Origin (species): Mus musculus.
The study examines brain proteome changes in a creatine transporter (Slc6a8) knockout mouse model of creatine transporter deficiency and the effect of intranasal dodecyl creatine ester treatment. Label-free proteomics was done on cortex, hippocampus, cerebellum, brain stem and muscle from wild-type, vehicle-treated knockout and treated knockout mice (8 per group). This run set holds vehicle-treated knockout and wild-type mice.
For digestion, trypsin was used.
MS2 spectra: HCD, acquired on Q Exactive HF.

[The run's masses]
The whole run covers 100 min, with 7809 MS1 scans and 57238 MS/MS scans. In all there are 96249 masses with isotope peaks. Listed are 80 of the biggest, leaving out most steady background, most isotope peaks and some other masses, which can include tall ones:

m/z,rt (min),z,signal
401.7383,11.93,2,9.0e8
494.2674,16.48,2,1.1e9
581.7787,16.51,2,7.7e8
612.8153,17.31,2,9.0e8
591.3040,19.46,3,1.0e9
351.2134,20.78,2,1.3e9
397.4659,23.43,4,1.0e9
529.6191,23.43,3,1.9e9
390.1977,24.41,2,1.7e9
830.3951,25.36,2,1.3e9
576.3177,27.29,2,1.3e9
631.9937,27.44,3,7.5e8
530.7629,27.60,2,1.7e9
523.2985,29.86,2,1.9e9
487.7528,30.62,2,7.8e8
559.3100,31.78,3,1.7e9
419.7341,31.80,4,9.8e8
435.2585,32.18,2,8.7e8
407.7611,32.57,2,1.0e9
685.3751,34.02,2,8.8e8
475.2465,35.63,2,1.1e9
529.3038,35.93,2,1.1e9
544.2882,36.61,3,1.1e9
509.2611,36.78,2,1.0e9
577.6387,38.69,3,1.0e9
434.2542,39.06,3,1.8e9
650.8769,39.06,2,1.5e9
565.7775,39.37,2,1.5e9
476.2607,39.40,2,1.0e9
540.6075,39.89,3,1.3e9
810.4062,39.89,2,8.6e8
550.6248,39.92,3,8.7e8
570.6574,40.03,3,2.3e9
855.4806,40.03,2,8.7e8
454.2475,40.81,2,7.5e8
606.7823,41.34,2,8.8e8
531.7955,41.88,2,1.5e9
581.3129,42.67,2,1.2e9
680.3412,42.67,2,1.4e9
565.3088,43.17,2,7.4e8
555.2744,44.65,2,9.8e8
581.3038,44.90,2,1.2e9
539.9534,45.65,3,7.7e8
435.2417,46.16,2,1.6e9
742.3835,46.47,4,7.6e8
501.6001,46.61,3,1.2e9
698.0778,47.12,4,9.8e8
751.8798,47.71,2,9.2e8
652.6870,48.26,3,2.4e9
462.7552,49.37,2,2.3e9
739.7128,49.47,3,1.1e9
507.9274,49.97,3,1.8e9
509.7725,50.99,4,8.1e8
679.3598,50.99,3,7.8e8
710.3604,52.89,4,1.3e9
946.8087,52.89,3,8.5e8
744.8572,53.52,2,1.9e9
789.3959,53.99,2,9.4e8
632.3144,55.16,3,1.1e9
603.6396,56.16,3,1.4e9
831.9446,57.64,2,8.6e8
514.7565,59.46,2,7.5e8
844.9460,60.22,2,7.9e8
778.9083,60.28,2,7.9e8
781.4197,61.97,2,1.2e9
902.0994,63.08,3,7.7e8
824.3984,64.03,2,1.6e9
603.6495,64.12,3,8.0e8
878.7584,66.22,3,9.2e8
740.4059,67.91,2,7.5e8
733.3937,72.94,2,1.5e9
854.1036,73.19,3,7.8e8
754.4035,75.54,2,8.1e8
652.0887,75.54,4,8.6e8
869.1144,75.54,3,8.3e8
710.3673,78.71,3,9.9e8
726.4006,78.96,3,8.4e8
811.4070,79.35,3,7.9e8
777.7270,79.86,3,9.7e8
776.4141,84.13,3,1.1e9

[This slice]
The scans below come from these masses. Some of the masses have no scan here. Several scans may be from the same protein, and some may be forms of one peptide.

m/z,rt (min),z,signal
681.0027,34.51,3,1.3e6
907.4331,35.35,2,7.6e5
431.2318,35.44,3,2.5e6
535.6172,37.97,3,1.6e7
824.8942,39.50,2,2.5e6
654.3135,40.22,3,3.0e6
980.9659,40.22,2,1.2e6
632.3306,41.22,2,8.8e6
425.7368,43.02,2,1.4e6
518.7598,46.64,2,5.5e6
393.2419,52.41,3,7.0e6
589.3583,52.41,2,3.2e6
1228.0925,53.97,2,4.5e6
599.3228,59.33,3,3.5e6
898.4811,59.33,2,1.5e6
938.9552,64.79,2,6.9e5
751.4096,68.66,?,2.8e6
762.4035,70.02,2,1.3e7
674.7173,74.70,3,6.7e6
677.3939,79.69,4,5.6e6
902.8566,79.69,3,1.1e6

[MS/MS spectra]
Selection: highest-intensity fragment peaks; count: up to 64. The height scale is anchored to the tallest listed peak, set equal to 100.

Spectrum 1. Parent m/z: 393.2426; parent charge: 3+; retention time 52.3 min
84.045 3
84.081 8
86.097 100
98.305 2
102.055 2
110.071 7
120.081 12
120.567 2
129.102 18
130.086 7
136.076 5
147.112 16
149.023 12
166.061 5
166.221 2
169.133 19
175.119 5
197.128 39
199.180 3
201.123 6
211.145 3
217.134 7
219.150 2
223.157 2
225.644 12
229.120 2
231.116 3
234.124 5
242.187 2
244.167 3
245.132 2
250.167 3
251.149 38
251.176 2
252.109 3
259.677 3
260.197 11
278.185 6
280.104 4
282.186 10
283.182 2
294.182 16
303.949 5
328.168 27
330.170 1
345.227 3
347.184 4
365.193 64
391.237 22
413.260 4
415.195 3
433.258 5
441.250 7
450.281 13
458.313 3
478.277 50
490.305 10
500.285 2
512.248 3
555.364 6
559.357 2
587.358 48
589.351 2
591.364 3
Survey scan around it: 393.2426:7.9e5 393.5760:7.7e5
Proposed sequence: IHNLIPVMLK (confidence 0.99)
Source protein: Atypical kinase COQ8A, mitochondrial (Coq8a, Q60936)
Fragment matches:
84.045 3 unassigned
84.081 8 immonium K-NH3
86.097 100 immonium L/I
98.305 2 unassigned
102.055 2 unassigned
110.071 7 immonium H
120.081 12 unassigned
120.567 2 unassigned
129.102 18 y1-H2O
130.086 7 y1-NH3
136.076 5 unassigned
147.112 16 y1
149.023 12 unassigned
166.061 5 unassigned
166.221 2 unassigned
169.133 19 PV-CO internal
175.119 5 unassigned
197.128 39 PV internal
199.180 3 unassigned
201.123 6 unassigned
211.145 3 IP internal
217.134 7 ML-CO internal
219.150 2 unassigned
223.157 2 a2
225.644 12 unassigned
229.120 2 unassigned
231.116 3 VM internal
234.124 5 unassigned
242.187 2 y2-H2O
244.167 3 unassigned
245.132 2 ML internal
250.167 3 unassigned
251.149 38 b2
251.176 2 unassigned
252.109 3 HN internal
259.677 3 unassigned
260.197 11 y2
278.185 6 unassigned
280.104 4 unassigned
282.186 10 unassigned
283.182 2 unassigned
294.182 16 y5^2
303.949 5 unassigned
328.168 27 PVM internal
330.170 1 unassigned
345.227 3 unassigned
347.184 4 b3-H2O
365.193 64 b3
391.237 22 y3
413.260 4 unassigned
415.195 3 unassigned
433.258 5 unassigned
441.250 7 IPVM internal
450.281 13 a4
458.313 3 unassigned
478.277 50 b4
490.305 10 y4
500.285 2 unassigned
512.248 3 unassigned
555.364 6 unassigned
559.357 2 unassigned
587.358 48 y5
589.351 2 unassigned
591.364 3 b5

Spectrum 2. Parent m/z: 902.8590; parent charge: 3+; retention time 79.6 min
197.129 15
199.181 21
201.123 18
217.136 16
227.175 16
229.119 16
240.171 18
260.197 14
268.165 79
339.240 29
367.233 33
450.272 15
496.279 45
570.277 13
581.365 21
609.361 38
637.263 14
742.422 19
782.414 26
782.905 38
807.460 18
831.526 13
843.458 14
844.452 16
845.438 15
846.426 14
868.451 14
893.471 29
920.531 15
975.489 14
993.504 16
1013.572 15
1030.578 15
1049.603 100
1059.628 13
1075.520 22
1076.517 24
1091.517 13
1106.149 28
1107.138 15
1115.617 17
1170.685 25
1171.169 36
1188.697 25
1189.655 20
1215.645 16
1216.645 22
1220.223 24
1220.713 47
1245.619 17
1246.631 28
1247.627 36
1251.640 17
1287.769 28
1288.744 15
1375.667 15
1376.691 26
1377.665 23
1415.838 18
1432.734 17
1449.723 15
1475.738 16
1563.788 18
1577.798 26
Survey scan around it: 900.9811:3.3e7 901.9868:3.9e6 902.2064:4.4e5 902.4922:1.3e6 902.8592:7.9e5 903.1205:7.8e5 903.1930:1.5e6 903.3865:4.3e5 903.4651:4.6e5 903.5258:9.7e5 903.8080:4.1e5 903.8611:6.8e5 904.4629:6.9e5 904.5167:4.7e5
Proposed sequence: PGIVELPTLEELKVEEVKVSSAVLK (confidence 0.99)
Source protein: NADH dehydrogenase [ubiquinone] 1 alpha subcomplex subunit 8 (Ndufa8, Q9DCJ5)
Fragment matches:
197.129 15 unassigned
199.181 21 unassigned
201.123 18 unassigned
217.136 16 unassigned
227.175 16 unassigned
229.119 16 unassigned
240.171 18 a3
260.197 14 y2
268.165 79 b3
339.240 29 a4
367.233 33 b4
450.272 15 unassigned
496.279 45 b5
570.277 13 PTLEE internal
581.365 21 a6
609.361 38 b6
637.263 14 unassigned
742.422 19 unassigned
782.414 26 unassigned
782.905 38 unassigned
807.460 18 b8
831.526 13 y8
843.458 14 unassigned
844.452 16 unassigned
845.438 15 unassigned
846.426 14 unassigned
868.451 14 unassigned
893.471 29 unassigned
920.531 15 b9
975.489 14 unassigned
993.504 16 unassigned
1013.572 15 unassigned
1030.578 15 unassigned
1049.603 100 b10
1059.628 13 y10
1075.520 22 unassigned
1076.517 24 unassigned
1091.517 13 unassigned
1106.149 28 y20^2
1107.138 15 unassigned
1115.617 17 unassigned
1170.685 25 y21^2
1171.169 36 unassigned
1188.697 25 y11
1189.655 20 unassigned
1215.645 16 unassigned
1216.645 22 unassigned
1220.223 24 y22^2
1220.713 47 unassigned
1245.619 17 unassigned
1246.631 28 unassigned
1247.627 36 unassigned
1251.640 17 unassigned
1287.769 28 y12
1288.744 15 unassigned
1375.667 15 unassigned
1376.691 26 unassigned
1377.665 23 unassigned
1415.838 18 y13
1432.734 17 unassigned
1449.723 15 unassigned
1475.738 16 unassigned
1563.788 18 unassigned
1577.798 26 unassigned

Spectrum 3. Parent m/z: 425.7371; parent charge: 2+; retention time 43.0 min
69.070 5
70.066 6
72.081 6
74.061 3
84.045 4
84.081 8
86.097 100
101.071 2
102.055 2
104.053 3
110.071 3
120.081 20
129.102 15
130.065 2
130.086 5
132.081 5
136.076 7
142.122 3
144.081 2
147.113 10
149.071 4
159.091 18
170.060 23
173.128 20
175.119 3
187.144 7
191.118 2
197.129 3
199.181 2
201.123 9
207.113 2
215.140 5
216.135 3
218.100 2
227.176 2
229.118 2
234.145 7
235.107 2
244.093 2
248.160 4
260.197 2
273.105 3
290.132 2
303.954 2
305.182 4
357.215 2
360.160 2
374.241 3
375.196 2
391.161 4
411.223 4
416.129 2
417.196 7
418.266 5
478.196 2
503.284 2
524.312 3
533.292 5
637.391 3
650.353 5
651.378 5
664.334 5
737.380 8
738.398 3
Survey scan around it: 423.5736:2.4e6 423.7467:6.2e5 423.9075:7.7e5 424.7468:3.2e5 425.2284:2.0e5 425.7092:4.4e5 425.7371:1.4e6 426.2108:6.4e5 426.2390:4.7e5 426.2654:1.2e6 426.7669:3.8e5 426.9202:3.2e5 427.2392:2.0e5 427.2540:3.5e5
Proposed sequence: ISFENLK (confidence 0.99)
Source protein: Cullin-5 (Cul5, Q9D5V5)
Fragment matches:
69.070 5 unassigned
70.066 6 unassigned
72.081 6 unassigned
74.061 3 unassigned
84.045 4 immonium E-H2O
84.081 8 immonium K-NH3
86.097 100 immonium L/I
101.071 2 unassigned
102.055 2 immonium E
104.053 3 unassigned
110.071 3 unassigned
120.081 20 immonium F
129.102 15 y1-H2O
130.065 2 unassigned
130.086 5 y1-NH3
132.081 5 unassigned
136.076 7 unassigned
142.122 3 unassigned
144.081 2 unassigned
147.113 10 y1
149.071 4 unassigned
159.091 18 unassigned
170.060 23 unassigned
173.128 20 a2
175.119 3 unassigned
187.144 7 unassigned
191.118 2 unassigned
197.129 3 unassigned
199.181 2 unassigned
201.123 9 b2
207.113 2 SF-CO internal
215.140 5 unassigned
216.135 3 unassigned
218.100 2 unassigned
227.176 2 unassigned
229.118 2 unassigned
234.145 7 unassigned
235.107 2 SF internal
244.093 2 EN internal
248.160 4 unassigned
260.197 2 y2
273.105 3 unassigned
290.132 2 unassigned
303.954 2 unassigned
305.182 4 unassigned
357.215 2 y3-NH3
360.160 2 unassigned
374.241 3 y3
375.196 2 unassigned
391.161 4 FEN internal
411.223 4 unassigned
416.129 2 unassigned
417.196 7 unassigned
418.266 5 unassigned
478.196 2 SFEN internal
503.284 2 y4
524.312 3 unassigned
533.292 5 unassigned
637.391 3 unassigned
650.353 5 y5
651.378 5 unassigned
664.334 5 unassigned
737.380 8 y6
738.398 3 unassigned
Likely co-fragmented peptide: WMDLASK, charge 2, m/z 425.71; its peaks: y2 (234.145), y3 (305.182), y4 (418.266), y5 (533.292), y6 (664.334)

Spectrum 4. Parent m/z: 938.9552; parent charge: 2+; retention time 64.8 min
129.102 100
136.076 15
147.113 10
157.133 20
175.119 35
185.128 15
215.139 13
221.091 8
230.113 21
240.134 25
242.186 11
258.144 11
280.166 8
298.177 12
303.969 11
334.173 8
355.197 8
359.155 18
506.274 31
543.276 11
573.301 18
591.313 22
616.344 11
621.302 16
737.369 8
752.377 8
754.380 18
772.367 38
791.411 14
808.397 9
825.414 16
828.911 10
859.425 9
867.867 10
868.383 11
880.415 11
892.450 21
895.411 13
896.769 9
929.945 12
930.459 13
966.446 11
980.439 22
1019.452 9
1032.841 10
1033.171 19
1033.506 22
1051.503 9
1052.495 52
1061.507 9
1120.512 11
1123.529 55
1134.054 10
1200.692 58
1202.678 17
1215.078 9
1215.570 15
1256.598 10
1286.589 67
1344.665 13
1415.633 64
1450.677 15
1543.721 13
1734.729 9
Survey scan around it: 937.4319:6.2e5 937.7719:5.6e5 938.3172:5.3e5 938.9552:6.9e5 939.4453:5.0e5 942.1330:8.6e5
Proposed sequence: YGIKEYAC(cam)TAVDMISR (confidence 0.90)
Source protein: Glycerol-3-phosphate dehydrogenase, mitochondrial (Gpd2, Q64521)
Fragment matches:
129.102 100 unassigned
136.076 15 immonium Y
147.113 10 unassigned
157.133 20 unassigned
175.119 35 y1
185.128 15 unassigned
215.139 13 unassigned
221.091 8 b2
230.113 21 unassigned
240.134 25 KE-H2O internal
242.186 11 IK internal
258.144 11 KE internal
280.166 8 unassigned
298.177 12 unassigned
303.969 11 unassigned
334.173 8 b3
355.197 8 unassigned
359.155 18 unassigned
506.274 31 y4
543.276 11 unassigned
573.301 18 b5-H2O
591.313 22 b5
616.344 11 unassigned
621.302 16 y5
737.369 8 unassigned
752.377 8 unassigned
754.380 18 b6
772.367 38 y13^2
791.411 14 y7
808.397 9 b7-NH3
825.414 16 b7
828.911 10 y14^2
859.425 9 unassigned
867.867 10 unassigned
868.383 11 unassigned
880.415 11 unassigned
892.450 21 y8
895.411 13 unassigned
896.769 9 unassigned
929.945 12 p-H2O^2
930.459 13 unassigned
966.446 11 unassigned
980.439 22 unassigned
1019.452 9 unassigned
1032.841 10 unassigned
1033.171 19 unassigned
1033.506 22 unassigned
1051.503 9 unassigned
1052.495 52 y9
1061.507 9 unassigned
1120.512 11 unassigned
1123.529 55 y10
1134.054 10 unassigned
1200.692 58 unassigned
1202.678 17 unassigned
1215.078 9 unassigned
1215.570 15 unassigned
1256.598 10 b11
1286.589 67 y11
1344.665 13 unassigned
1415.633 64 y12
1450.677 15 unassigned
1543.721 13 y13
1734.729 9 unassigned

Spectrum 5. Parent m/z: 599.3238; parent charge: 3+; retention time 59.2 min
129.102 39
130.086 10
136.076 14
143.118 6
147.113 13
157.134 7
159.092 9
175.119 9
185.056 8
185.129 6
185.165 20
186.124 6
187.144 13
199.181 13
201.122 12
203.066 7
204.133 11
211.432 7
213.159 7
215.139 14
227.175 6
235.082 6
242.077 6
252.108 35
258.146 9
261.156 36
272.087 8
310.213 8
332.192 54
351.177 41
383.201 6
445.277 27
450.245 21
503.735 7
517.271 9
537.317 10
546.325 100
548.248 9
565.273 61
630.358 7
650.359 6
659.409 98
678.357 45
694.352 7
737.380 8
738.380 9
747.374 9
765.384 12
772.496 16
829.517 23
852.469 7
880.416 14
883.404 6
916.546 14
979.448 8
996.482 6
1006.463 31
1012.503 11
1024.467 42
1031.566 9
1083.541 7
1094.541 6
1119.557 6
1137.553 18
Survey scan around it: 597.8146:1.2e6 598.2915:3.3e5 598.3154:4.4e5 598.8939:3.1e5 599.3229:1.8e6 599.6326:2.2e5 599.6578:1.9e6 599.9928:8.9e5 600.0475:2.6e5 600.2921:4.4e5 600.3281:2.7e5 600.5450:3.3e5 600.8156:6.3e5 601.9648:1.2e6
Proposed sequence: NHVVDISDSGLITIAGGK (confidence 0.99)
Source protein: Glycerol-3-phosphate dehydrogenase, mitochondrial (Gpd2, Q64521)
Fragment matches:
129.102 39 y1-H2O
130.086 10 y1-NH3
136.076 14 unassigned
143.118 6 unassigned
147.113 13 y1
157.134 7 IA-CO internal
159.092 9 unassigned
175.119 9 unassigned
185.056 8 SD-H2O internal
185.129 6 IA internal
185.165 20 unassigned
186.124 6 y2-H2O
187.144 13 IT-CO internal
199.181 13 LI-CO internal
201.122 12 IS internal
203.066 7 SD internal
204.133 11 y2
211.432 7 unassigned
213.159 7 unassigned
215.139 14 IT internal
227.175 6 LI internal
235.082 6 b2-NH3
242.077 6 unassigned
252.108 35 b2
258.146 9 SGL internal
261.156 36 y3
272.087 8 unassigned
310.213 8 unassigned
332.192 54 y4
351.177 41 b3
383.201 6 b7^2
445.277 27 y5
450.245 21 b4
503.735 7 b10-H2O^2
517.271 9 unassigned
537.317 10 unassigned
546.325 100 y6
548.248 9 b5-NH3
565.273 61 b5
630.358 7 unassigned
650.359 6 a6
659.409 98 y7
678.357 45 b6
694.352 7 unassigned
737.380 8 unassigned
738.380 9 unassigned
747.374 9 b7-H2O
765.384 12 b7
772.496 16 y8
829.517 23 y9
852.469 7 unassigned
880.416 14 b8
883.404 6 unassigned
916.546 14 y10
979.448 8 unassigned
996.482 6 unassigned
1006.463 31 b10-H2O
1012.503 11 unassigned
1024.467 42 b10
1031.566 9 y11
1083.541 7 unassigned
1094.541 6 unassigned
1119.557 6 unassigned
1137.553 18 b11

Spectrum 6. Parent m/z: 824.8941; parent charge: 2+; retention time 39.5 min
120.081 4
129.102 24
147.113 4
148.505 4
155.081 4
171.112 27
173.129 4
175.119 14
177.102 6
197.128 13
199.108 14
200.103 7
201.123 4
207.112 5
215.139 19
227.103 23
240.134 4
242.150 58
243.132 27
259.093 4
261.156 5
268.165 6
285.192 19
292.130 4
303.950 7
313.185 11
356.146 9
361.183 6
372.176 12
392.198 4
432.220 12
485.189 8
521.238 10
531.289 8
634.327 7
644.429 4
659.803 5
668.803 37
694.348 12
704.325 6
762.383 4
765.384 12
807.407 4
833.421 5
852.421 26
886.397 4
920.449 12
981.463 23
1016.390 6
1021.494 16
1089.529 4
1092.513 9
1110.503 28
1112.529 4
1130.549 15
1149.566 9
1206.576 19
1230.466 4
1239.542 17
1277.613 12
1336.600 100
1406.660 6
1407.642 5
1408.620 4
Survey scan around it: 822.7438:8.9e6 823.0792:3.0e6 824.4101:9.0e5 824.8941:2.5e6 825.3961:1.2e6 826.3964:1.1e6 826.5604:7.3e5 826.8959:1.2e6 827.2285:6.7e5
Proposed sequence: LEEAGGATSAQIEMNK (confidence 0.90)
Source protein: Myosin-4 (Myh4, Q5SX39) (or a close relative)
Fragment matches:
120.081 4 unassigned
129.102 24 y1-H2O
147.113 4 y1
148.505 4 unassigned
155.081 4 unassigned
171.112 27 unassigned
173.129 4 unassigned
175.119 14 unassigned
177.102 6 unassigned
197.128 13 unassigned
199.108 14 unassigned
200.103 7 unassigned
201.123 4 unassigned
207.112 5 unassigned
215.139 19 a2
227.103 23 unassigned
240.134 4 unassigned
242.150 58 unassigned
243.132 27 b2
259.093 4 unassigned
261.156 5 y2
268.165 6 unassigned
285.192 19 unassigned
292.130 4 unassigned
303.950 7 unassigned
313.185 11 unassigned
356.146 9 unassigned
361.183 6 unassigned
372.176 12 b3
392.198 4 y3
432.220 12 unassigned
485.189 8 unassigned
521.238 10 y4
531.289 8 unassigned
634.327 7 y5
644.429 4 unassigned
659.803 5 unassigned
668.803 37 unassigned
694.348 12 unassigned
704.325 6 unassigned
762.383 4 y6
765.384 12 unassigned
807.407 4 unassigned
833.421 5 y7
852.421 26 unassigned
886.397 4 unassigned
920.449 12 y8
981.463 23 unassigned
1016.390 6 unassigned
1021.494 16 y9
1089.529 4 unassigned
1092.513 9 unassigned
1110.503 28 unassigned
1112.529 4 unassigned
1130.549 15 unassigned
1149.566 9 y11
1206.576 19 y12
1230.466 4 unassigned
1239.542 17 unassigned
1277.613 12 y13
1336.600 100 unassigned
1406.660 6 y14
1407.642 5 unassigned
1408.620 4 unassigned
Likely co-fragmented peptide: LGAAPEEESAYVAGER, charge 2, m/z 824.89; its peaks: b2 (171.112), y1 (175.119), b3 (242.150), b4 (313.185), y3 (361.183), y4 (432.220), y5 (531.289), y6 (694.348), y7 (765.384), y8 (852.421), y9 (981.463), y10 (1110.503), y11 (1239.542), y12 (1336.600), y13 (1407.642)

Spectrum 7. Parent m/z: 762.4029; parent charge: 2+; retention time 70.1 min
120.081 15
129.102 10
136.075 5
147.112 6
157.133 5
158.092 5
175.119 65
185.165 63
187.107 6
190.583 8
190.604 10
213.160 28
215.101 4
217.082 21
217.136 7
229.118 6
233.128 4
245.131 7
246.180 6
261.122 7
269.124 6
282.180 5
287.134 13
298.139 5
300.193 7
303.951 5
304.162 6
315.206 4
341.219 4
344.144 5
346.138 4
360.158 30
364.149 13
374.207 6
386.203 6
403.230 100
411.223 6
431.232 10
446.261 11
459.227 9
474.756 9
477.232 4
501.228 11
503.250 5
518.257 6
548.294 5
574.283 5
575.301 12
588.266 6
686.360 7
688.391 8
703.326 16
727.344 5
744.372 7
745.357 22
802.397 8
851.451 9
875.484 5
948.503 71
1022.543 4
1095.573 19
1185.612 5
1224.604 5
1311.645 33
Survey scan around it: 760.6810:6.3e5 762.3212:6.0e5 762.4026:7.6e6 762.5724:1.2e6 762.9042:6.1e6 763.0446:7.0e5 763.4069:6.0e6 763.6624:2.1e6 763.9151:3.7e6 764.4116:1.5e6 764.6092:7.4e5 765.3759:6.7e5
Proposed sequence: LVSEFPYIEAEVK (confidence 0.99)
Source protein: Glycerol-3-phosphate dehydrogenase, mitochondrial (Gpd2, Q64521)
Fragment matches:
120.081 15 immonium F
129.102 10 y1-H2O
136.075 5 immonium Y
147.112 6 y1
157.133 5 unassigned
158.092 5 unassigned
175.119 65 unassigned
185.165 63 a2
187.107 6 unassigned
190.583 8 unassigned
190.604 10 unassigned
213.160 28 b2
215.101 4 unassigned
217.082 21 unassigned
217.136 7 unassigned
229.118 6 unassigned
233.128 4 unassigned
245.131 7 unassigned
246.180 6 y2
261.122 7 unassigned
269.124 6 unassigned
282.180 5 b3-H2O
287.134 13 unassigned
298.139 5 unassigned
300.193 7 b3
303.951 5 unassigned
304.162 6 unassigned
315.206 4 unassigned
341.219 4 unassigned
344.144 5 unassigned
346.138 4 SEF-H2O internal
360.158 30 unassigned
364.149 13 SEF internal
374.207 6 PYI internal
386.203 6 unassigned
403.230 100 unassigned
411.223 6 b4-H2O
431.232 10 unassigned
446.261 11 y4
459.227 9 unassigned
474.756 9 y8^2
477.232 4 YIEA internal
501.228 11 unassigned
503.250 5 PYIE internal
518.257 6 unassigned
548.294 5 y9^2
574.283 5 PYIEA internal
575.301 12 y5
588.266 6 unassigned
686.360 7 unassigned
688.391 8 y6
703.326 16 PYIEAE internal
727.344 5 unassigned
744.372 7 unassigned
745.357 22 unassigned
802.397 8 unassigned
851.451 9 y7
875.484 5 unassigned
948.503 71 y8
1022.543 4 unassigned
1095.573 19 y9
1185.612 5 unassigned
1224.604 5 y10
1311.645 33 y11

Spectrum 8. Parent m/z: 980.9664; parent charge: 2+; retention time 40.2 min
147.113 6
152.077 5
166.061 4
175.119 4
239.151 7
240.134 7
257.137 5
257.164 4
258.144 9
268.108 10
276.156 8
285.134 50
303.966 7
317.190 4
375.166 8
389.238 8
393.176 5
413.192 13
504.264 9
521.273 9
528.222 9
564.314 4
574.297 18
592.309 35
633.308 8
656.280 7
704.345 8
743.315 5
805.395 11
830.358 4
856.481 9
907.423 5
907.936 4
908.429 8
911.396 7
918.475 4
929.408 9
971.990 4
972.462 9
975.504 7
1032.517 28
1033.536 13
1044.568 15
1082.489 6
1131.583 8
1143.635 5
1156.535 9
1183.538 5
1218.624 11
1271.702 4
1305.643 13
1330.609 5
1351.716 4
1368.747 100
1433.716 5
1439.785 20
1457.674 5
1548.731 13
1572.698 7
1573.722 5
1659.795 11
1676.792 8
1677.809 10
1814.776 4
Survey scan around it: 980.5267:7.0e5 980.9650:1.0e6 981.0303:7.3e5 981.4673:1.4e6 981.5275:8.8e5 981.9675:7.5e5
Proposed sequence: FHQDQSSVGGLTAEDIEK (confidence 0.99)
Source protein: Atypical kinase COQ8A, mitochondrial (Coq8a, Q60936)
Fragment matches:
147.113 6 y1
152.077 5 unassigned
166.061 4 unassigned
175.119 4 unassigned
239.151 7 unassigned
240.134 7 unassigned
257.137 5 a2
257.164 4 unassigned
258.144 9 y2-H2O
268.108 10 unassigned
276.156 8 y2
285.134 50 b2
303.966 7 unassigned
317.190 4 unassigned
375.166 8 unassigned
389.238 8 y3
393.176 5 unassigned
413.192 13 b3
504.264 9 y4
521.273 9 unassigned
528.222 9 b4
564.314 4 unassigned
574.297 18 unassigned
592.309 35 unassigned
633.308 8 y5
656.280 7 b5
704.345 8 y6
743.315 5 b6
805.395 11 y7
830.358 4 b7
856.481 9 unassigned
907.423 5 y17^2
907.936 4 unassigned
908.429 8 unassigned
911.396 7 b8-H2O
918.475 4 y8
929.408 9 b8
971.990 4 unassigned
972.462 9 p-NH3^2
975.504 7 y9
1032.517 28 y10
1033.536 13 unassigned
1044.568 15 unassigned
1082.489 6 unassigned
1131.583 8 y11
1143.635 5 unassigned
1156.535 9 b11
1183.538 5 unassigned
1218.624 11 y12
1271.702 4 unassigned
1305.643 13 y13
1330.609 5 unassigned
1351.716 4 unassigned
1368.747 100 unassigned
1433.716 5 y14
1439.785 20 unassigned
1457.674 5 b14
1548.731 13 y15
1572.698 7 b15
1573.722 5 unassigned
1659.795 11 y16-NH3
1676.792 8 y16
1677.809 10 y16 13C
1814.776 4 unassigned

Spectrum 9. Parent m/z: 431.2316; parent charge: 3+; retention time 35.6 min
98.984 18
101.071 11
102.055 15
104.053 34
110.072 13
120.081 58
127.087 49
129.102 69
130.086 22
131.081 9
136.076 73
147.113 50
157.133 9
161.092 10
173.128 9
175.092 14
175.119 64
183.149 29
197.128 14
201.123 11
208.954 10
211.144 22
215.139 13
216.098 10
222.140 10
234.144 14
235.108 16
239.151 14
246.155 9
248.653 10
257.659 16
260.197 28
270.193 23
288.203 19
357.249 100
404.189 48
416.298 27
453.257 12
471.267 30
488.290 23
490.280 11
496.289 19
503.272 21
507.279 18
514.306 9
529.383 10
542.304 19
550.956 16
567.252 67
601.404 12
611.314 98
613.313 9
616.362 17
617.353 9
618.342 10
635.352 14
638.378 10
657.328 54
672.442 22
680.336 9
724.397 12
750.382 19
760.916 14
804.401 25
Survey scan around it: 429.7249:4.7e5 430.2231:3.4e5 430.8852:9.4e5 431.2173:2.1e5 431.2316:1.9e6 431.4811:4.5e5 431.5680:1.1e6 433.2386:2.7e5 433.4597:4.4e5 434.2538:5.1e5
Proposed sequence: VRQSADFMPLK (confidence 0.99)
Source protein: Atypical kinase COQ8A, mitochondrial (Coq8a, Q60936)
Fragment matches:
98.984 18 unassigned
101.071 11 immonium Q
102.055 15 unassigned
104.053 34 immonium M
110.072 13 unassigned
120.081 58 b2-NH3^2
127.087 49 unassigned
129.102 69 y1-H2O
130.086 22 y1-NH3
131.081 9 unassigned
136.076 73 unassigned
147.113 50 y1
157.133 9 unassigned
161.092 10 unassigned
173.128 9 unassigned
175.092 14 unassigned
175.119 64 unassigned
183.149 29 unassigned
197.128 14 unassigned
201.123 11 unassigned
208.954 10 unassigned
211.144 22 unassigned
215.139 13 unassigned
216.098 10 unassigned
222.140 10 unassigned
234.144 14 unassigned
235.108 16 unassigned
239.151 14 b2-NH3
246.155 9 unassigned
248.653 10 unassigned
257.659 16 unassigned
260.197 28 y2
270.193 23 unassigned
288.203 19 unassigned
357.249 100 y3
404.189 48 unassigned
416.298 27 unassigned
453.257 12 b4-H2O
471.267 30 b4
488.290 23 y4
490.280 11 unassigned
496.289 19 unassigned
503.272 21 unassigned
507.279 18 unassigned
514.306 9 a5
529.383 10 unassigned
542.304 19 b5
550.956 16 unassigned
567.252 67 unassigned
601.404 12 unassigned
611.314 98 unassigned
613.313 9 unassigned
616.362 17 unassigned
617.353 9 unassigned
618.342 10 unassigned
635.352 14 y5
638.378 10 unassigned
657.328 54 b6
672.442 22 unassigned
680.336 9 unassigned
724.397 12 unassigned
750.382 19 y6
760.916 14 unassigned
804.401 25 b7
Likely co-fragmented peptide: RLPEDLYNDR, charge 3, m/z 430.89; its peaks: y1 (175.119), b2 (270.193), y3 (404.189), b4 (496.289), y4 (567.252), b5 (611.314), y5 (680.336), b6 (724.397)

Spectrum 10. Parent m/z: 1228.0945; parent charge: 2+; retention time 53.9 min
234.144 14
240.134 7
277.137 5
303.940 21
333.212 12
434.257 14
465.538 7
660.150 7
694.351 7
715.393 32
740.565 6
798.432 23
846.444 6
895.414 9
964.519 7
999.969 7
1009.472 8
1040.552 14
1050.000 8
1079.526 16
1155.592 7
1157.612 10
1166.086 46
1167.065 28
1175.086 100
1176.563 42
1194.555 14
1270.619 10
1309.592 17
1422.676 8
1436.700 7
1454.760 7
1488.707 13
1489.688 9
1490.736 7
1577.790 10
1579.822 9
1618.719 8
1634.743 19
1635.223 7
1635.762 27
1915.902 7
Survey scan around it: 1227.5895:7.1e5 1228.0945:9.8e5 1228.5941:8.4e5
Proposed sequence: M(ox)FQDIKVSEDLNQAFKEMHK via the M+1 peak (confidence 0.40); MFQDIKVSEDLNQAFKEM(ox)HK via the M+1 peak (confidence 0.10); anything else (confidence 0.50)
Source protein: Cullin-5 (Cul5, Q9D5V5), if the peptide is right
Fragment matches (best match):
234.144 14 unassigned
240.134 7 unassigned
277.137 5 unassigned
303.940 21 unassigned
333.212 12 unassigned
434.257 14 unassigned
465.538 7 unassigned
660.150 7 unassigned
694.351 7 unassigned
715.393 32 unassigned
740.565 6 unassigned
798.432 23 unassigned
846.444 6 unassigned
895.414 9 unassigned
964.519 7 unassigned
999.969 7 unassigned
1009.472 8 unassigned
1040.552 14 unassigned
1050.000 8 unassigned
1079.526 16 unassigned
1155.592 7 unassigned
1157.612 10 unassigned
1166.086 46 unassigned
1167.065 28 unassigned
1175.086 100 unassigned
1176.563 42 unassigned
1194.555 14 unassigned
1270.619 10 unassigned
1309.592 17 unassigned
1422.676 8 unassigned
1436.700 7 b12
1454.760 7 unassigned
1488.707 13 unassigned
1489.688 9 y12
1490.736 7 unassigned
1577.790 10 unassigned
1579.822 9 unassigned
1618.719 8 b14-NH3
1634.743 19 unassigned
1635.223 7 unassigned
1635.762 27 b14
1915.902 7 unassigned

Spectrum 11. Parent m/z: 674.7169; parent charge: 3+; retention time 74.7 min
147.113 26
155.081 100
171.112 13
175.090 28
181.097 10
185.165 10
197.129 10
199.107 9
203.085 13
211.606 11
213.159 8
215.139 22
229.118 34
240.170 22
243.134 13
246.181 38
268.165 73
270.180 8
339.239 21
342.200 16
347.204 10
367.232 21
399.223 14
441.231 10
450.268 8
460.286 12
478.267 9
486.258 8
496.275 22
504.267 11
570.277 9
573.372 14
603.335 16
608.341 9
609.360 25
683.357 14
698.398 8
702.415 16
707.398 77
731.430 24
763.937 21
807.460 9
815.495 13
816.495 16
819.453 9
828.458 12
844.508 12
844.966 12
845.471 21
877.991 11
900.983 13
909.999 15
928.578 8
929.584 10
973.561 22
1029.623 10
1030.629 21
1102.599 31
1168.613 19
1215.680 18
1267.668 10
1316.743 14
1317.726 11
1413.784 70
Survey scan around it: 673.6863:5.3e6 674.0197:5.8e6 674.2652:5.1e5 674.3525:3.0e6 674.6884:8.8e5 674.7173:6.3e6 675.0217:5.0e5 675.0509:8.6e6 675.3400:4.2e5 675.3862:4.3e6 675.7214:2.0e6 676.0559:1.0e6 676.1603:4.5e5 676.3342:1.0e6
Against scan 2, this peptide measures about 684.43 Da lighter. Shared peaks include scan 2's b3, b4, b5, b6 and b8. Shifted by that mass, divided by the ion's charge: that scan's y11 to 504.267 (y4 here), y12 to 603.335 (y5 here), y20^2 to 763.937 (y13^2 here), y21^2 to 828.458 (y14^2 here), y22^2 to 877.991 (y15^2 here).
Proposed sequence: PGIVELPTLEELKVEEVK (confidence 0.99)
Source protein: NADH dehydrogenase [ubiquinone] 1 alpha subcomplex subunit 8 (Ndufa8, Q9DCJ5)
Fragment matches:
147.113 26 y1
155.081 100 b2
171.112 13 GI internal
175.090 28 unassigned
181.097 10 PT-H2O internal
185.165 10 IV-CO internal
197.129 10 TL-H2O internal
199.107 9 PT internal
203.085 13 unassigned
211.606 11 unassigned
213.159 8 IV internal
215.139 22 TL internal
229.118 34 VE internal
240.170 22 a3
243.134 13 EL internal
246.181 38 y2
268.165 73 b3
270.180 8 GIV internal
339.239 21 a4
342.200 16 IVE internal
347.204 10 unassigned
367.232 21 b4
399.223 14 GIVE internal
441.231 10 ELPT internal
450.268 8 unassigned
460.286 12 unassigned
478.267 9 b5-H2O
486.258 8 y4-H2O
496.275 22 b5
504.267 11 y4
570.277 9 PTLEE internal
573.372 14 unassigned
603.335 16 y5
608.341 9 y10^2
609.360 25 b6
683.357 14 PTLEEL internal
698.398 8 unassigned
702.415 16 unassigned
707.398 77 y12^2
731.430 24 y6
763.937 21 y13^2
807.460 9 b8
815.495 13 unassigned
816.495 16 unassigned
819.453 9 y14-H2O^2
828.458 12 y14^2
844.508 12 y7
844.966 12 unassigned
845.471 21 unassigned
877.991 11 y15^2
900.983 13 unassigned
909.999 15 unassigned
928.578 8 unassigned
929.584 10 unassigned
973.561 22 y8
1029.623 10 unassigned
1030.629 21 unassigned
1102.599 31 y9
1168.613 19 unassigned
1215.680 18 y10
1267.668 10 unassigned
1316.743 14 unassigned
1317.726 11 unassigned
1413.784 70 y12
Likely co-fragmented peptide: AMEGAGTDEKTLIEILATR, charge 3, m/z 673.69; its peaks: b2 (203.085), y3 (347.204), y4 (460.286), y5 (573.372), y6 (702.415), y7 (815.495), y8 (928.578), y9 (1029.623)

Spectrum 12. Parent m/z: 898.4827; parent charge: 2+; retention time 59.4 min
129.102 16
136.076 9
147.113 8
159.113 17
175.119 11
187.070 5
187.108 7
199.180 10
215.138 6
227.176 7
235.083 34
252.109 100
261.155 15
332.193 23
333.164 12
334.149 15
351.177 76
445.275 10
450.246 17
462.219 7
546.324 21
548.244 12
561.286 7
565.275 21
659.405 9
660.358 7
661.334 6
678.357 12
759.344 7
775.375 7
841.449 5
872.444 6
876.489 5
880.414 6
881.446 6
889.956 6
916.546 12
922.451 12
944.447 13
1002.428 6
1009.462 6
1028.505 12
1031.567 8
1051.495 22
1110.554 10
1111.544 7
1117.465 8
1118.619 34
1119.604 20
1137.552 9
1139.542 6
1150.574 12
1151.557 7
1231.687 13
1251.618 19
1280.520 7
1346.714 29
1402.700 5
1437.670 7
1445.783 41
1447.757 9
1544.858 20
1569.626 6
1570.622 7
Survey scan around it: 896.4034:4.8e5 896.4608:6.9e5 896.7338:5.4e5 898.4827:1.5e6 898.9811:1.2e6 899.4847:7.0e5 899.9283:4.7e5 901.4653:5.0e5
The same neutral mass as scan 5, in a different charge state and at about the same time. Recurring here: that scan's y1, y3, y4, y5, y6, y7, y10 and y11.
Proposed sequence: NHVVDISDSGLITIAGGK (confidence 0.99)
Source protein: Glycerol-3-phosphate dehydrogenase, mitochondrial (Gpd2, Q64521)
Fragment matches:
129.102 16 y1-H2O
136.076 9 unassigned
147.113 8 y1
159.113 17 unassigned
175.119 11 unassigned
187.070 5 unassigned
187.108 7 y2-NH3
199.180 10 LI-CO internal
215.138 6 IT internal
227.176 7 LI internal
235.083 34 b2-NH3
252.109 100 b2
261.155 15 y3
332.193 23 y4
333.164 12 b3-H2O
334.149 15 b3-NH3
351.177 76 b3
445.275 10 y5
450.246 17 b4
462.219 7 unassigned
546.324 21 y6
548.244 12 b5-NH3
561.286 7 unassigned
565.275 21 b5
659.405 9 y7
660.358 7 unassigned
661.334 6 b6-NH3
678.357 12 b6
759.344 7 unassigned
775.375 7 unassigned
841.449 5 unassigned
872.444 6 unassigned
876.489 5 unassigned
880.414 6 b8
881.446 6 unassigned
889.956 6 unassigned
916.546 12 y10
922.451 12 unassigned
944.447 13 unassigned
1002.428 6 unassigned
1009.462 6 unassigned
1028.505 12 unassigned
1031.567 8 y11
1051.495 22 unassigned
1110.554 10 unassigned
1111.544 7 unassigned
1117.465 8 unassigned
1118.619 34 unassigned
1119.604 20 unassigned
1137.552 9 b11
1139.542 6 unassigned
1150.574 12 unassigned
1151.557 7 unassigned
1231.687 13 y13
1251.618 19 unassigned
1280.520 7 unassigned
1346.714 29 y14
1402.700 5 unassigned
1437.670 7 unassigned
1445.783 41 y15
1447.757 9 unassigned
1544.858 20 y16
1569.626 6 unassigned
1570.622 7 unassigned

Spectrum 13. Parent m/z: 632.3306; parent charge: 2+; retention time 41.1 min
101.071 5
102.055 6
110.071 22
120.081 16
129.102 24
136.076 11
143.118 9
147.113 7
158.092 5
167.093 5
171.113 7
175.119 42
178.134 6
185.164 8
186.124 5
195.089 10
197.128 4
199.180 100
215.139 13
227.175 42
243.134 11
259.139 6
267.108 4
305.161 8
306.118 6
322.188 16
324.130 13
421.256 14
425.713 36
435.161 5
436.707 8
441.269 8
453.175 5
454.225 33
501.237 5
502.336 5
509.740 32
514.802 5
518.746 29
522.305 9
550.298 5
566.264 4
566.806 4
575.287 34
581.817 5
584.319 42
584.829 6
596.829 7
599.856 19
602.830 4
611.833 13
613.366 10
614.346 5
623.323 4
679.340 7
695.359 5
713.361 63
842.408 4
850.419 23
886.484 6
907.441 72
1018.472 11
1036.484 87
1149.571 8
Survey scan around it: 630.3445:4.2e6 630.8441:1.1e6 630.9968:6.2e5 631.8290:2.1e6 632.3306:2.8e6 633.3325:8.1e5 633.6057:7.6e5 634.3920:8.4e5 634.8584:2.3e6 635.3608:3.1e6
Proposed sequence: LLEGHEYVFR via the M+1 peak (confidence 0.90)
Source protein: Titin (Ttn, A2ASS6)
Fragment matches:
101.071 5 unassigned
102.055 6 immonium E
110.071 22 immonium H
120.081 16 immonium F
129.102 24 unassigned
136.076 11 immonium Y
143.118 9 unassigned
147.113 7 unassigned
158.092 5 y1-NH3
167.093 5 GH-CO internal
171.113 7 unassigned
175.119 42 y1
178.134 6 unassigned
185.164 8 unassigned
186.124 5 unassigned
195.089 10 GH internal
197.128 4 unassigned
199.180 100 a2
215.139 13 LE-CO internal
227.175 42 b2
243.134 11 LE internal
259.139 6 unassigned
267.108 4 HE internal
305.161 8 y2-NH3
306.118 6 EGH-H2O internal
322.188 16 y2
324.130 13 EGH internal
421.256 14 y3
425.713 36 y6^2
435.161 5 unassigned
436.707 8 unassigned
441.269 8 unassigned
453.175 5 EGHE internal
454.225 33 y7^2
501.237 5 unassigned
502.336 5 unassigned
509.740 32 y8-H2O^2
514.802 5 unassigned
518.746 29 y8^2
522.305 9 a5
550.298 5 b5
566.264 4 unassigned
566.806 4 unassigned
575.287 34 y9^2
581.817 5 unassigned
584.319 42 y4
584.829 6 unassigned
596.829 7 unassigned
599.856 19 unassigned
602.830 4 unassigned
611.833 13 unassigned
613.366 10 unassigned
614.346 5 unassigned
623.323 4 unassigned
679.340 7 b6
695.359 5 unassigned
713.361 63 y5
842.408 4 b7
850.419 23 y6
886.484 6 unassigned
907.441 72 y7
1018.472 11 y8-H2O
1036.484 87 y8
1149.571 8 y9

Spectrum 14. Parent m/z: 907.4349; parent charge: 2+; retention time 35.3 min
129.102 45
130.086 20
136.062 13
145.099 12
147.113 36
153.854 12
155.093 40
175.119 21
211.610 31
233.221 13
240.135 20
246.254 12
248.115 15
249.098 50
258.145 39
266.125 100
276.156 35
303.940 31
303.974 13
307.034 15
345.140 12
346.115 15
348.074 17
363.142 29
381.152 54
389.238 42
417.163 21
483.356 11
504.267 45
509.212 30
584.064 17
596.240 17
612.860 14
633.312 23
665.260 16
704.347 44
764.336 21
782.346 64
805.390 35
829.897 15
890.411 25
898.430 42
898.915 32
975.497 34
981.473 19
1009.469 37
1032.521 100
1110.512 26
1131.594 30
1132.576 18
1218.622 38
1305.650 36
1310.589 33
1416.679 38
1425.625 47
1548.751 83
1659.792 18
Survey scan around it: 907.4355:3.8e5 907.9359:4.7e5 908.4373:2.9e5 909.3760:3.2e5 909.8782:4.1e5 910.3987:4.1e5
Against scan 8, the neutral mass is about 147.06 Da lighter. The peaks in common include that scan's y6, y7, y9, y10, y11, y12, y13 and y15. Shifted by that mass: scan 8's b3 to 266.125 (b2 here), b4 to 381.152 (b3 here), b5 to 509.212 (b4 here), b6 to 596.240 (b5 here), b8 to 782.346 (b7 here).
Proposed sequence: HQDQSSVGGLTAEDIEK (confidence 0.99)
Source protein: Atypical kinase COQ8A, mitochondrial (Coq8a, Q60936)
Fragment matches:
129.102 45 y1-H2O
130.086 20 y1-NH3
136.062 13 unassigned
145.099 12 unassigned
147.113 36 y1
153.854 12 unassigned
155.093 40 unassigned
175.119 21 unassigned
211.610 31 unassigned
233.221 13 unassigned
240.135 20 unassigned
246.254 12 unassigned
248.115 15 b2-H2O
249.098 50 b2-NH3
258.145 39 y2-H2O
266.125 100 b2
276.156 35 y2
303.940 31 unassigned
303.974 13 unassigned
307.034 15 unassigned
345.140 12 unassigned
346.115 15 unassigned
348.074 17 unassigned
363.142 29 b3-H2O
381.152 54 b3
389.238 42 y3
417.163 21 TAED internal
483.356 11 unassigned
504.267 45 y4
509.212 30 b4
584.064 17 unassigned
596.240 17 b5
612.860 14 unassigned
633.312 23 y5
665.260 16 b6-H2O
704.347 44 y6
764.336 21 b7-H2O
782.346 64 b7
805.390 35 y7
829.897 15 y16-H2O^2
890.411 25 unassigned
898.430 42 p-H2O^2
898.915 32 p-NH3^2
975.497 34 y9
981.473 19 a10
1009.469 37 b10
1032.521 100 y10
1110.512 26 b11
1131.594 30 y11
1132.576 18 unassigned
1218.622 38 y12
1305.650 36 y13
1310.589 33 b13
1416.679 38 y14-NH3
1425.625 47 b14
1548.751 83 y15
1659.792 18 y16-NH3

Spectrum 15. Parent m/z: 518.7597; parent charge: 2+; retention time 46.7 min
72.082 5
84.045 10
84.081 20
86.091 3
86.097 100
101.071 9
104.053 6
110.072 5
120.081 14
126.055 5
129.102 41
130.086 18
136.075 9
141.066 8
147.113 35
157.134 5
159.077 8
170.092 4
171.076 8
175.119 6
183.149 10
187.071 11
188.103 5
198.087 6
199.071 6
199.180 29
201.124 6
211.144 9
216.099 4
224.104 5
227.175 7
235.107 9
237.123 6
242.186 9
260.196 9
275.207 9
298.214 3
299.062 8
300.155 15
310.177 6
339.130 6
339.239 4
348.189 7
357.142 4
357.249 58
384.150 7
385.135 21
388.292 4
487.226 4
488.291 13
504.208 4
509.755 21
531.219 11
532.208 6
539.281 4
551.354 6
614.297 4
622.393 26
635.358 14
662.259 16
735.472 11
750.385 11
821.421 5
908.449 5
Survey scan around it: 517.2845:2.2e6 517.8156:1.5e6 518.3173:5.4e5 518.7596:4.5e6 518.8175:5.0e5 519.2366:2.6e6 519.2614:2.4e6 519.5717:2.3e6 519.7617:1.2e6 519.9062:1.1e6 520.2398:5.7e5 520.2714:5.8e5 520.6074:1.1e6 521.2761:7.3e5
Relative to scan 9, this peptide measures about 255.17 Da lighter. Shared peaks include scan 9's y1, y2, y3, y4, y5 and y6. Shifted by that mass: that scan's b4 to 216.099 (b2 here).
Proposed sequence: QSADFMPLK (confidence 0.99)
Source protein: Atypical kinase COQ8A, mitochondrial (Coq8a, Q60936)
Fragment matches:
72.082 5 unassigned
84.045 10 immonium Q-NH3
84.081 20 immonium K-NH3
86.091 3 unassigned
86.097 100 immonium L/I
101.071 9 a1
104.053 6 immonium M
110.072 5 unassigned
120.081 14 immonium F
126.055 5 unassigned
129.102 41 y1-H2O
130.086 18 y1-NH3
136.075 9 unassigned
141.066 8 SA-H2O internal
147.113 35 y1
157.134 5 unassigned
159.077 8 SA internal
170.092 4 unassigned
171.076 8 unassigned
175.119 6 unassigned
183.149 10 PL-CO internal
187.071 11 unassigned
188.103 5 a2
198.087 6 b2-H2O
199.071 6 b2-NH3
199.180 29 unassigned
201.124 6 unassigned
211.144 9 PL internal
216.099 4 b2
224.104 5 unassigned
227.175 7 unassigned
235.107 9 unassigned
237.123 6 unassigned
242.186 9 y2-H2O
260.196 9 y2
275.207 9 unassigned
298.214 3 unassigned
299.062 8 unassigned
300.155 15 unassigned
310.177 6 unassigned
339.130 6 unassigned
339.239 4 y3-H2O
348.189 7 unassigned
357.142 4 unassigned
357.249 58 y3
384.150 7 b4-H2O
385.135 21 b4-NH3
388.292 4 unassigned
487.226 4 unassigned
488.291 13 y4
504.208 4 unassigned
509.755 21 p-H2O^2
531.219 11 b5-H2O
532.208 6 b5-NH3
539.281 4 unassigned
551.354 6 unassigned
614.297 4 unassigned
622.393 26 unassigned
635.358 14 y5
662.259 16 b6-H2O
735.472 11 unassigned
750.385 11 y6
821.421 5 y7
908.449 5 y8
Likely co-fragmented peptide: ADLIAYLKK, charge 2, m/z 517.82; its peaks: b2 (187.071), y2 (275.207), b3 (300.155), y3 (388.292), y4 (551.354), y5 (622.393), y6 (735.472)

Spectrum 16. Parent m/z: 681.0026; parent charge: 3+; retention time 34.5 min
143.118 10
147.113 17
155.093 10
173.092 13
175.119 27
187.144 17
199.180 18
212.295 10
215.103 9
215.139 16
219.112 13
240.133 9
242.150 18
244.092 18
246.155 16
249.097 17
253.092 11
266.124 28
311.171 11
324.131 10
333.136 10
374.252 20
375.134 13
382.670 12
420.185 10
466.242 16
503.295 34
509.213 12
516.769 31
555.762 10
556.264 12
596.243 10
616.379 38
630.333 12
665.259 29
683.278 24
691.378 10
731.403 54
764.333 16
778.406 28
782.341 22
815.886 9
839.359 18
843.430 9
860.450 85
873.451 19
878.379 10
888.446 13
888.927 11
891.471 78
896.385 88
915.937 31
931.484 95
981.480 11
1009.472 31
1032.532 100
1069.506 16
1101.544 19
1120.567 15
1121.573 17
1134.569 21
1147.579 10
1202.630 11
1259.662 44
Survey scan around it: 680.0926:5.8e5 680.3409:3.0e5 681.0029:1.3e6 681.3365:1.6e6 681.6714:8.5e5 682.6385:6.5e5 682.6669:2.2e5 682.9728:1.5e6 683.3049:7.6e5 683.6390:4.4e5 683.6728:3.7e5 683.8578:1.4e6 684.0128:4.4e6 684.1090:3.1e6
Against scan 14, this peptide measures about 227.13 Da heavier. The peaks in common include that scan's b2, b4, b5, b7 and b10. Shifted by that mass: scan 14's y1 to 374.252 (y3 here), y2 to 503.295 (y4 here), y3 to 616.379 (y5 here), y4 to 731.403 (y6 here), y5 to 860.450 (y7 here).
Proposed sequence: HQDQSSVGGLTAEDIEKAR (confidence 0.99)
Source protein: Atypical kinase COQ8A, mitochondrial (Coq8a, Q60936)
Fragment matches:
143.118 10 unassigned
147.113 17 unassigned
155.093 10 unassigned
173.092 13 TA internal
175.119 27 y1
187.144 17 LT-CO internal
199.180 18 unassigned
212.295 10 unassigned
215.103 9 unassigned
215.139 16 LT internal
219.112 13 unassigned
240.133 9 unassigned
242.150 18 unassigned
244.092 18 QD internal
246.155 16 y2
249.097 17 b2-NH3
253.092 11 unassigned
266.124 28 b2
311.171 11 unassigned
324.131 10 unassigned
333.136 10 b6-H2O^2
374.252 20 y3
375.134 13 unassigned
382.670 12 b7-H2O^2
420.185 10 b8^2
466.242 16 y8^2
503.295 34 y4
509.213 12 b4
516.769 31 y9^2
555.762 10 b11^2
556.264 12 b11^2 13C
596.243 10 b5
616.379 38 y5
630.333 12 y12^2
665.259 29 b6-H2O
683.278 24 b6
691.378 10 unassigned
731.403 54 y6
764.333 16 b7-H2O
778.406 28 unassigned
782.341 22 b7
815.886 9 unassigned
839.359 18 b8
843.430 9 y7-NH3
860.450 85 y7
873.451 19 unassigned
878.379 10 b9-H2O
888.446 13 y17^2
888.927 11 unassigned
891.471 78 unassigned
896.385 88 b9
915.937 31 unassigned
931.484 95 y8
981.480 11 a10
1009.472 31 b10
1032.532 100 y9
1069.506 16 unassigned
1101.544 19 unassigned
1120.567 15 unassigned
1121.573 17 unassigned
1134.569 21 unassigned
1147.579 10 unassigned
1202.630 11 y11
1259.662 44 y12

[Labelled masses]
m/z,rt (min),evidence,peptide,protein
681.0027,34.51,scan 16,HQDQSSVGGLTAEDIEKAR,Coq8a
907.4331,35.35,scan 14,HQDQSSVGGLTAEDIEK,Coq8a
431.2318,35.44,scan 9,VRQSADFMPLK,Coq8a
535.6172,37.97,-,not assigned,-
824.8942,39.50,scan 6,LEEAGGATSAQIEMNK,Myh4 (or a close relative)
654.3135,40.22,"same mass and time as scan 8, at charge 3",FHQDQSSVGGLTAEDIEK,Coq8a
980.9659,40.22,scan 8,FHQDQSSVGGLTAEDIEK,Coq8a
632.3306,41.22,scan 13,LLEGHEYVFR via the M+1 peak,Ttn
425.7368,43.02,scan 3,ISFENLK,Cul5
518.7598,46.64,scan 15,QSADFMPLK,Coq8a
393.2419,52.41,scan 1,IHNLIPVMLK,Coq8a
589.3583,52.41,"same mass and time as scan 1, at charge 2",IHNLIPVMLK,Coq8a
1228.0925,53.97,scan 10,M(ox)FQDIKVSEDLNQAFKEMHK via the M+1 peak (only a guess),"Cul5, if the peptide is right"
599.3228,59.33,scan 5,NHVVDISDSGLITIAGGK,Gpd2
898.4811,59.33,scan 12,NHVVDISDSGLITIAGGK,Gpd2
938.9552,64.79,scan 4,YGIKEYAC(cam)TAVDMISR,Gpd2
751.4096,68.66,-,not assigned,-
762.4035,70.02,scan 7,LVSEFPYIEAEVK,Gpd2
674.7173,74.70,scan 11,PGIVELPTLEELKVEEVK,Ndufa8
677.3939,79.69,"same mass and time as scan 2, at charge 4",PGIVELPTLEELKVEEVKVSSAVLK,Ndufa8
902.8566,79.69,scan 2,PGIVELPTLEELKVEEVKVSSAVLK,Ndufa8

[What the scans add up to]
- Scans 1, 8, 9, 14, 15 and 16: 6 peptides of Atypical kinase COQ8A, mitochondrial (Coq8a, Q60936). These scans cover residues 160-179, 297-307 and 584-593 of its 645 residues.
- Scans 2 and 11: 2 peptides of NADH dehydrogenase [ubiquinone] 1 alpha subcomplex subunit 8 (Ndufa8, Q9DCJ5). These scans cover residues 2-26 of its 172 residues.
- Scans 4, 5, 7 and 12: 3 peptides of Glycerol-3-phosphate dehydrogenase, mitochondrial (Gpd2, Q64521). These scans cover residues 419-436 and 526-554 of its 727 residues.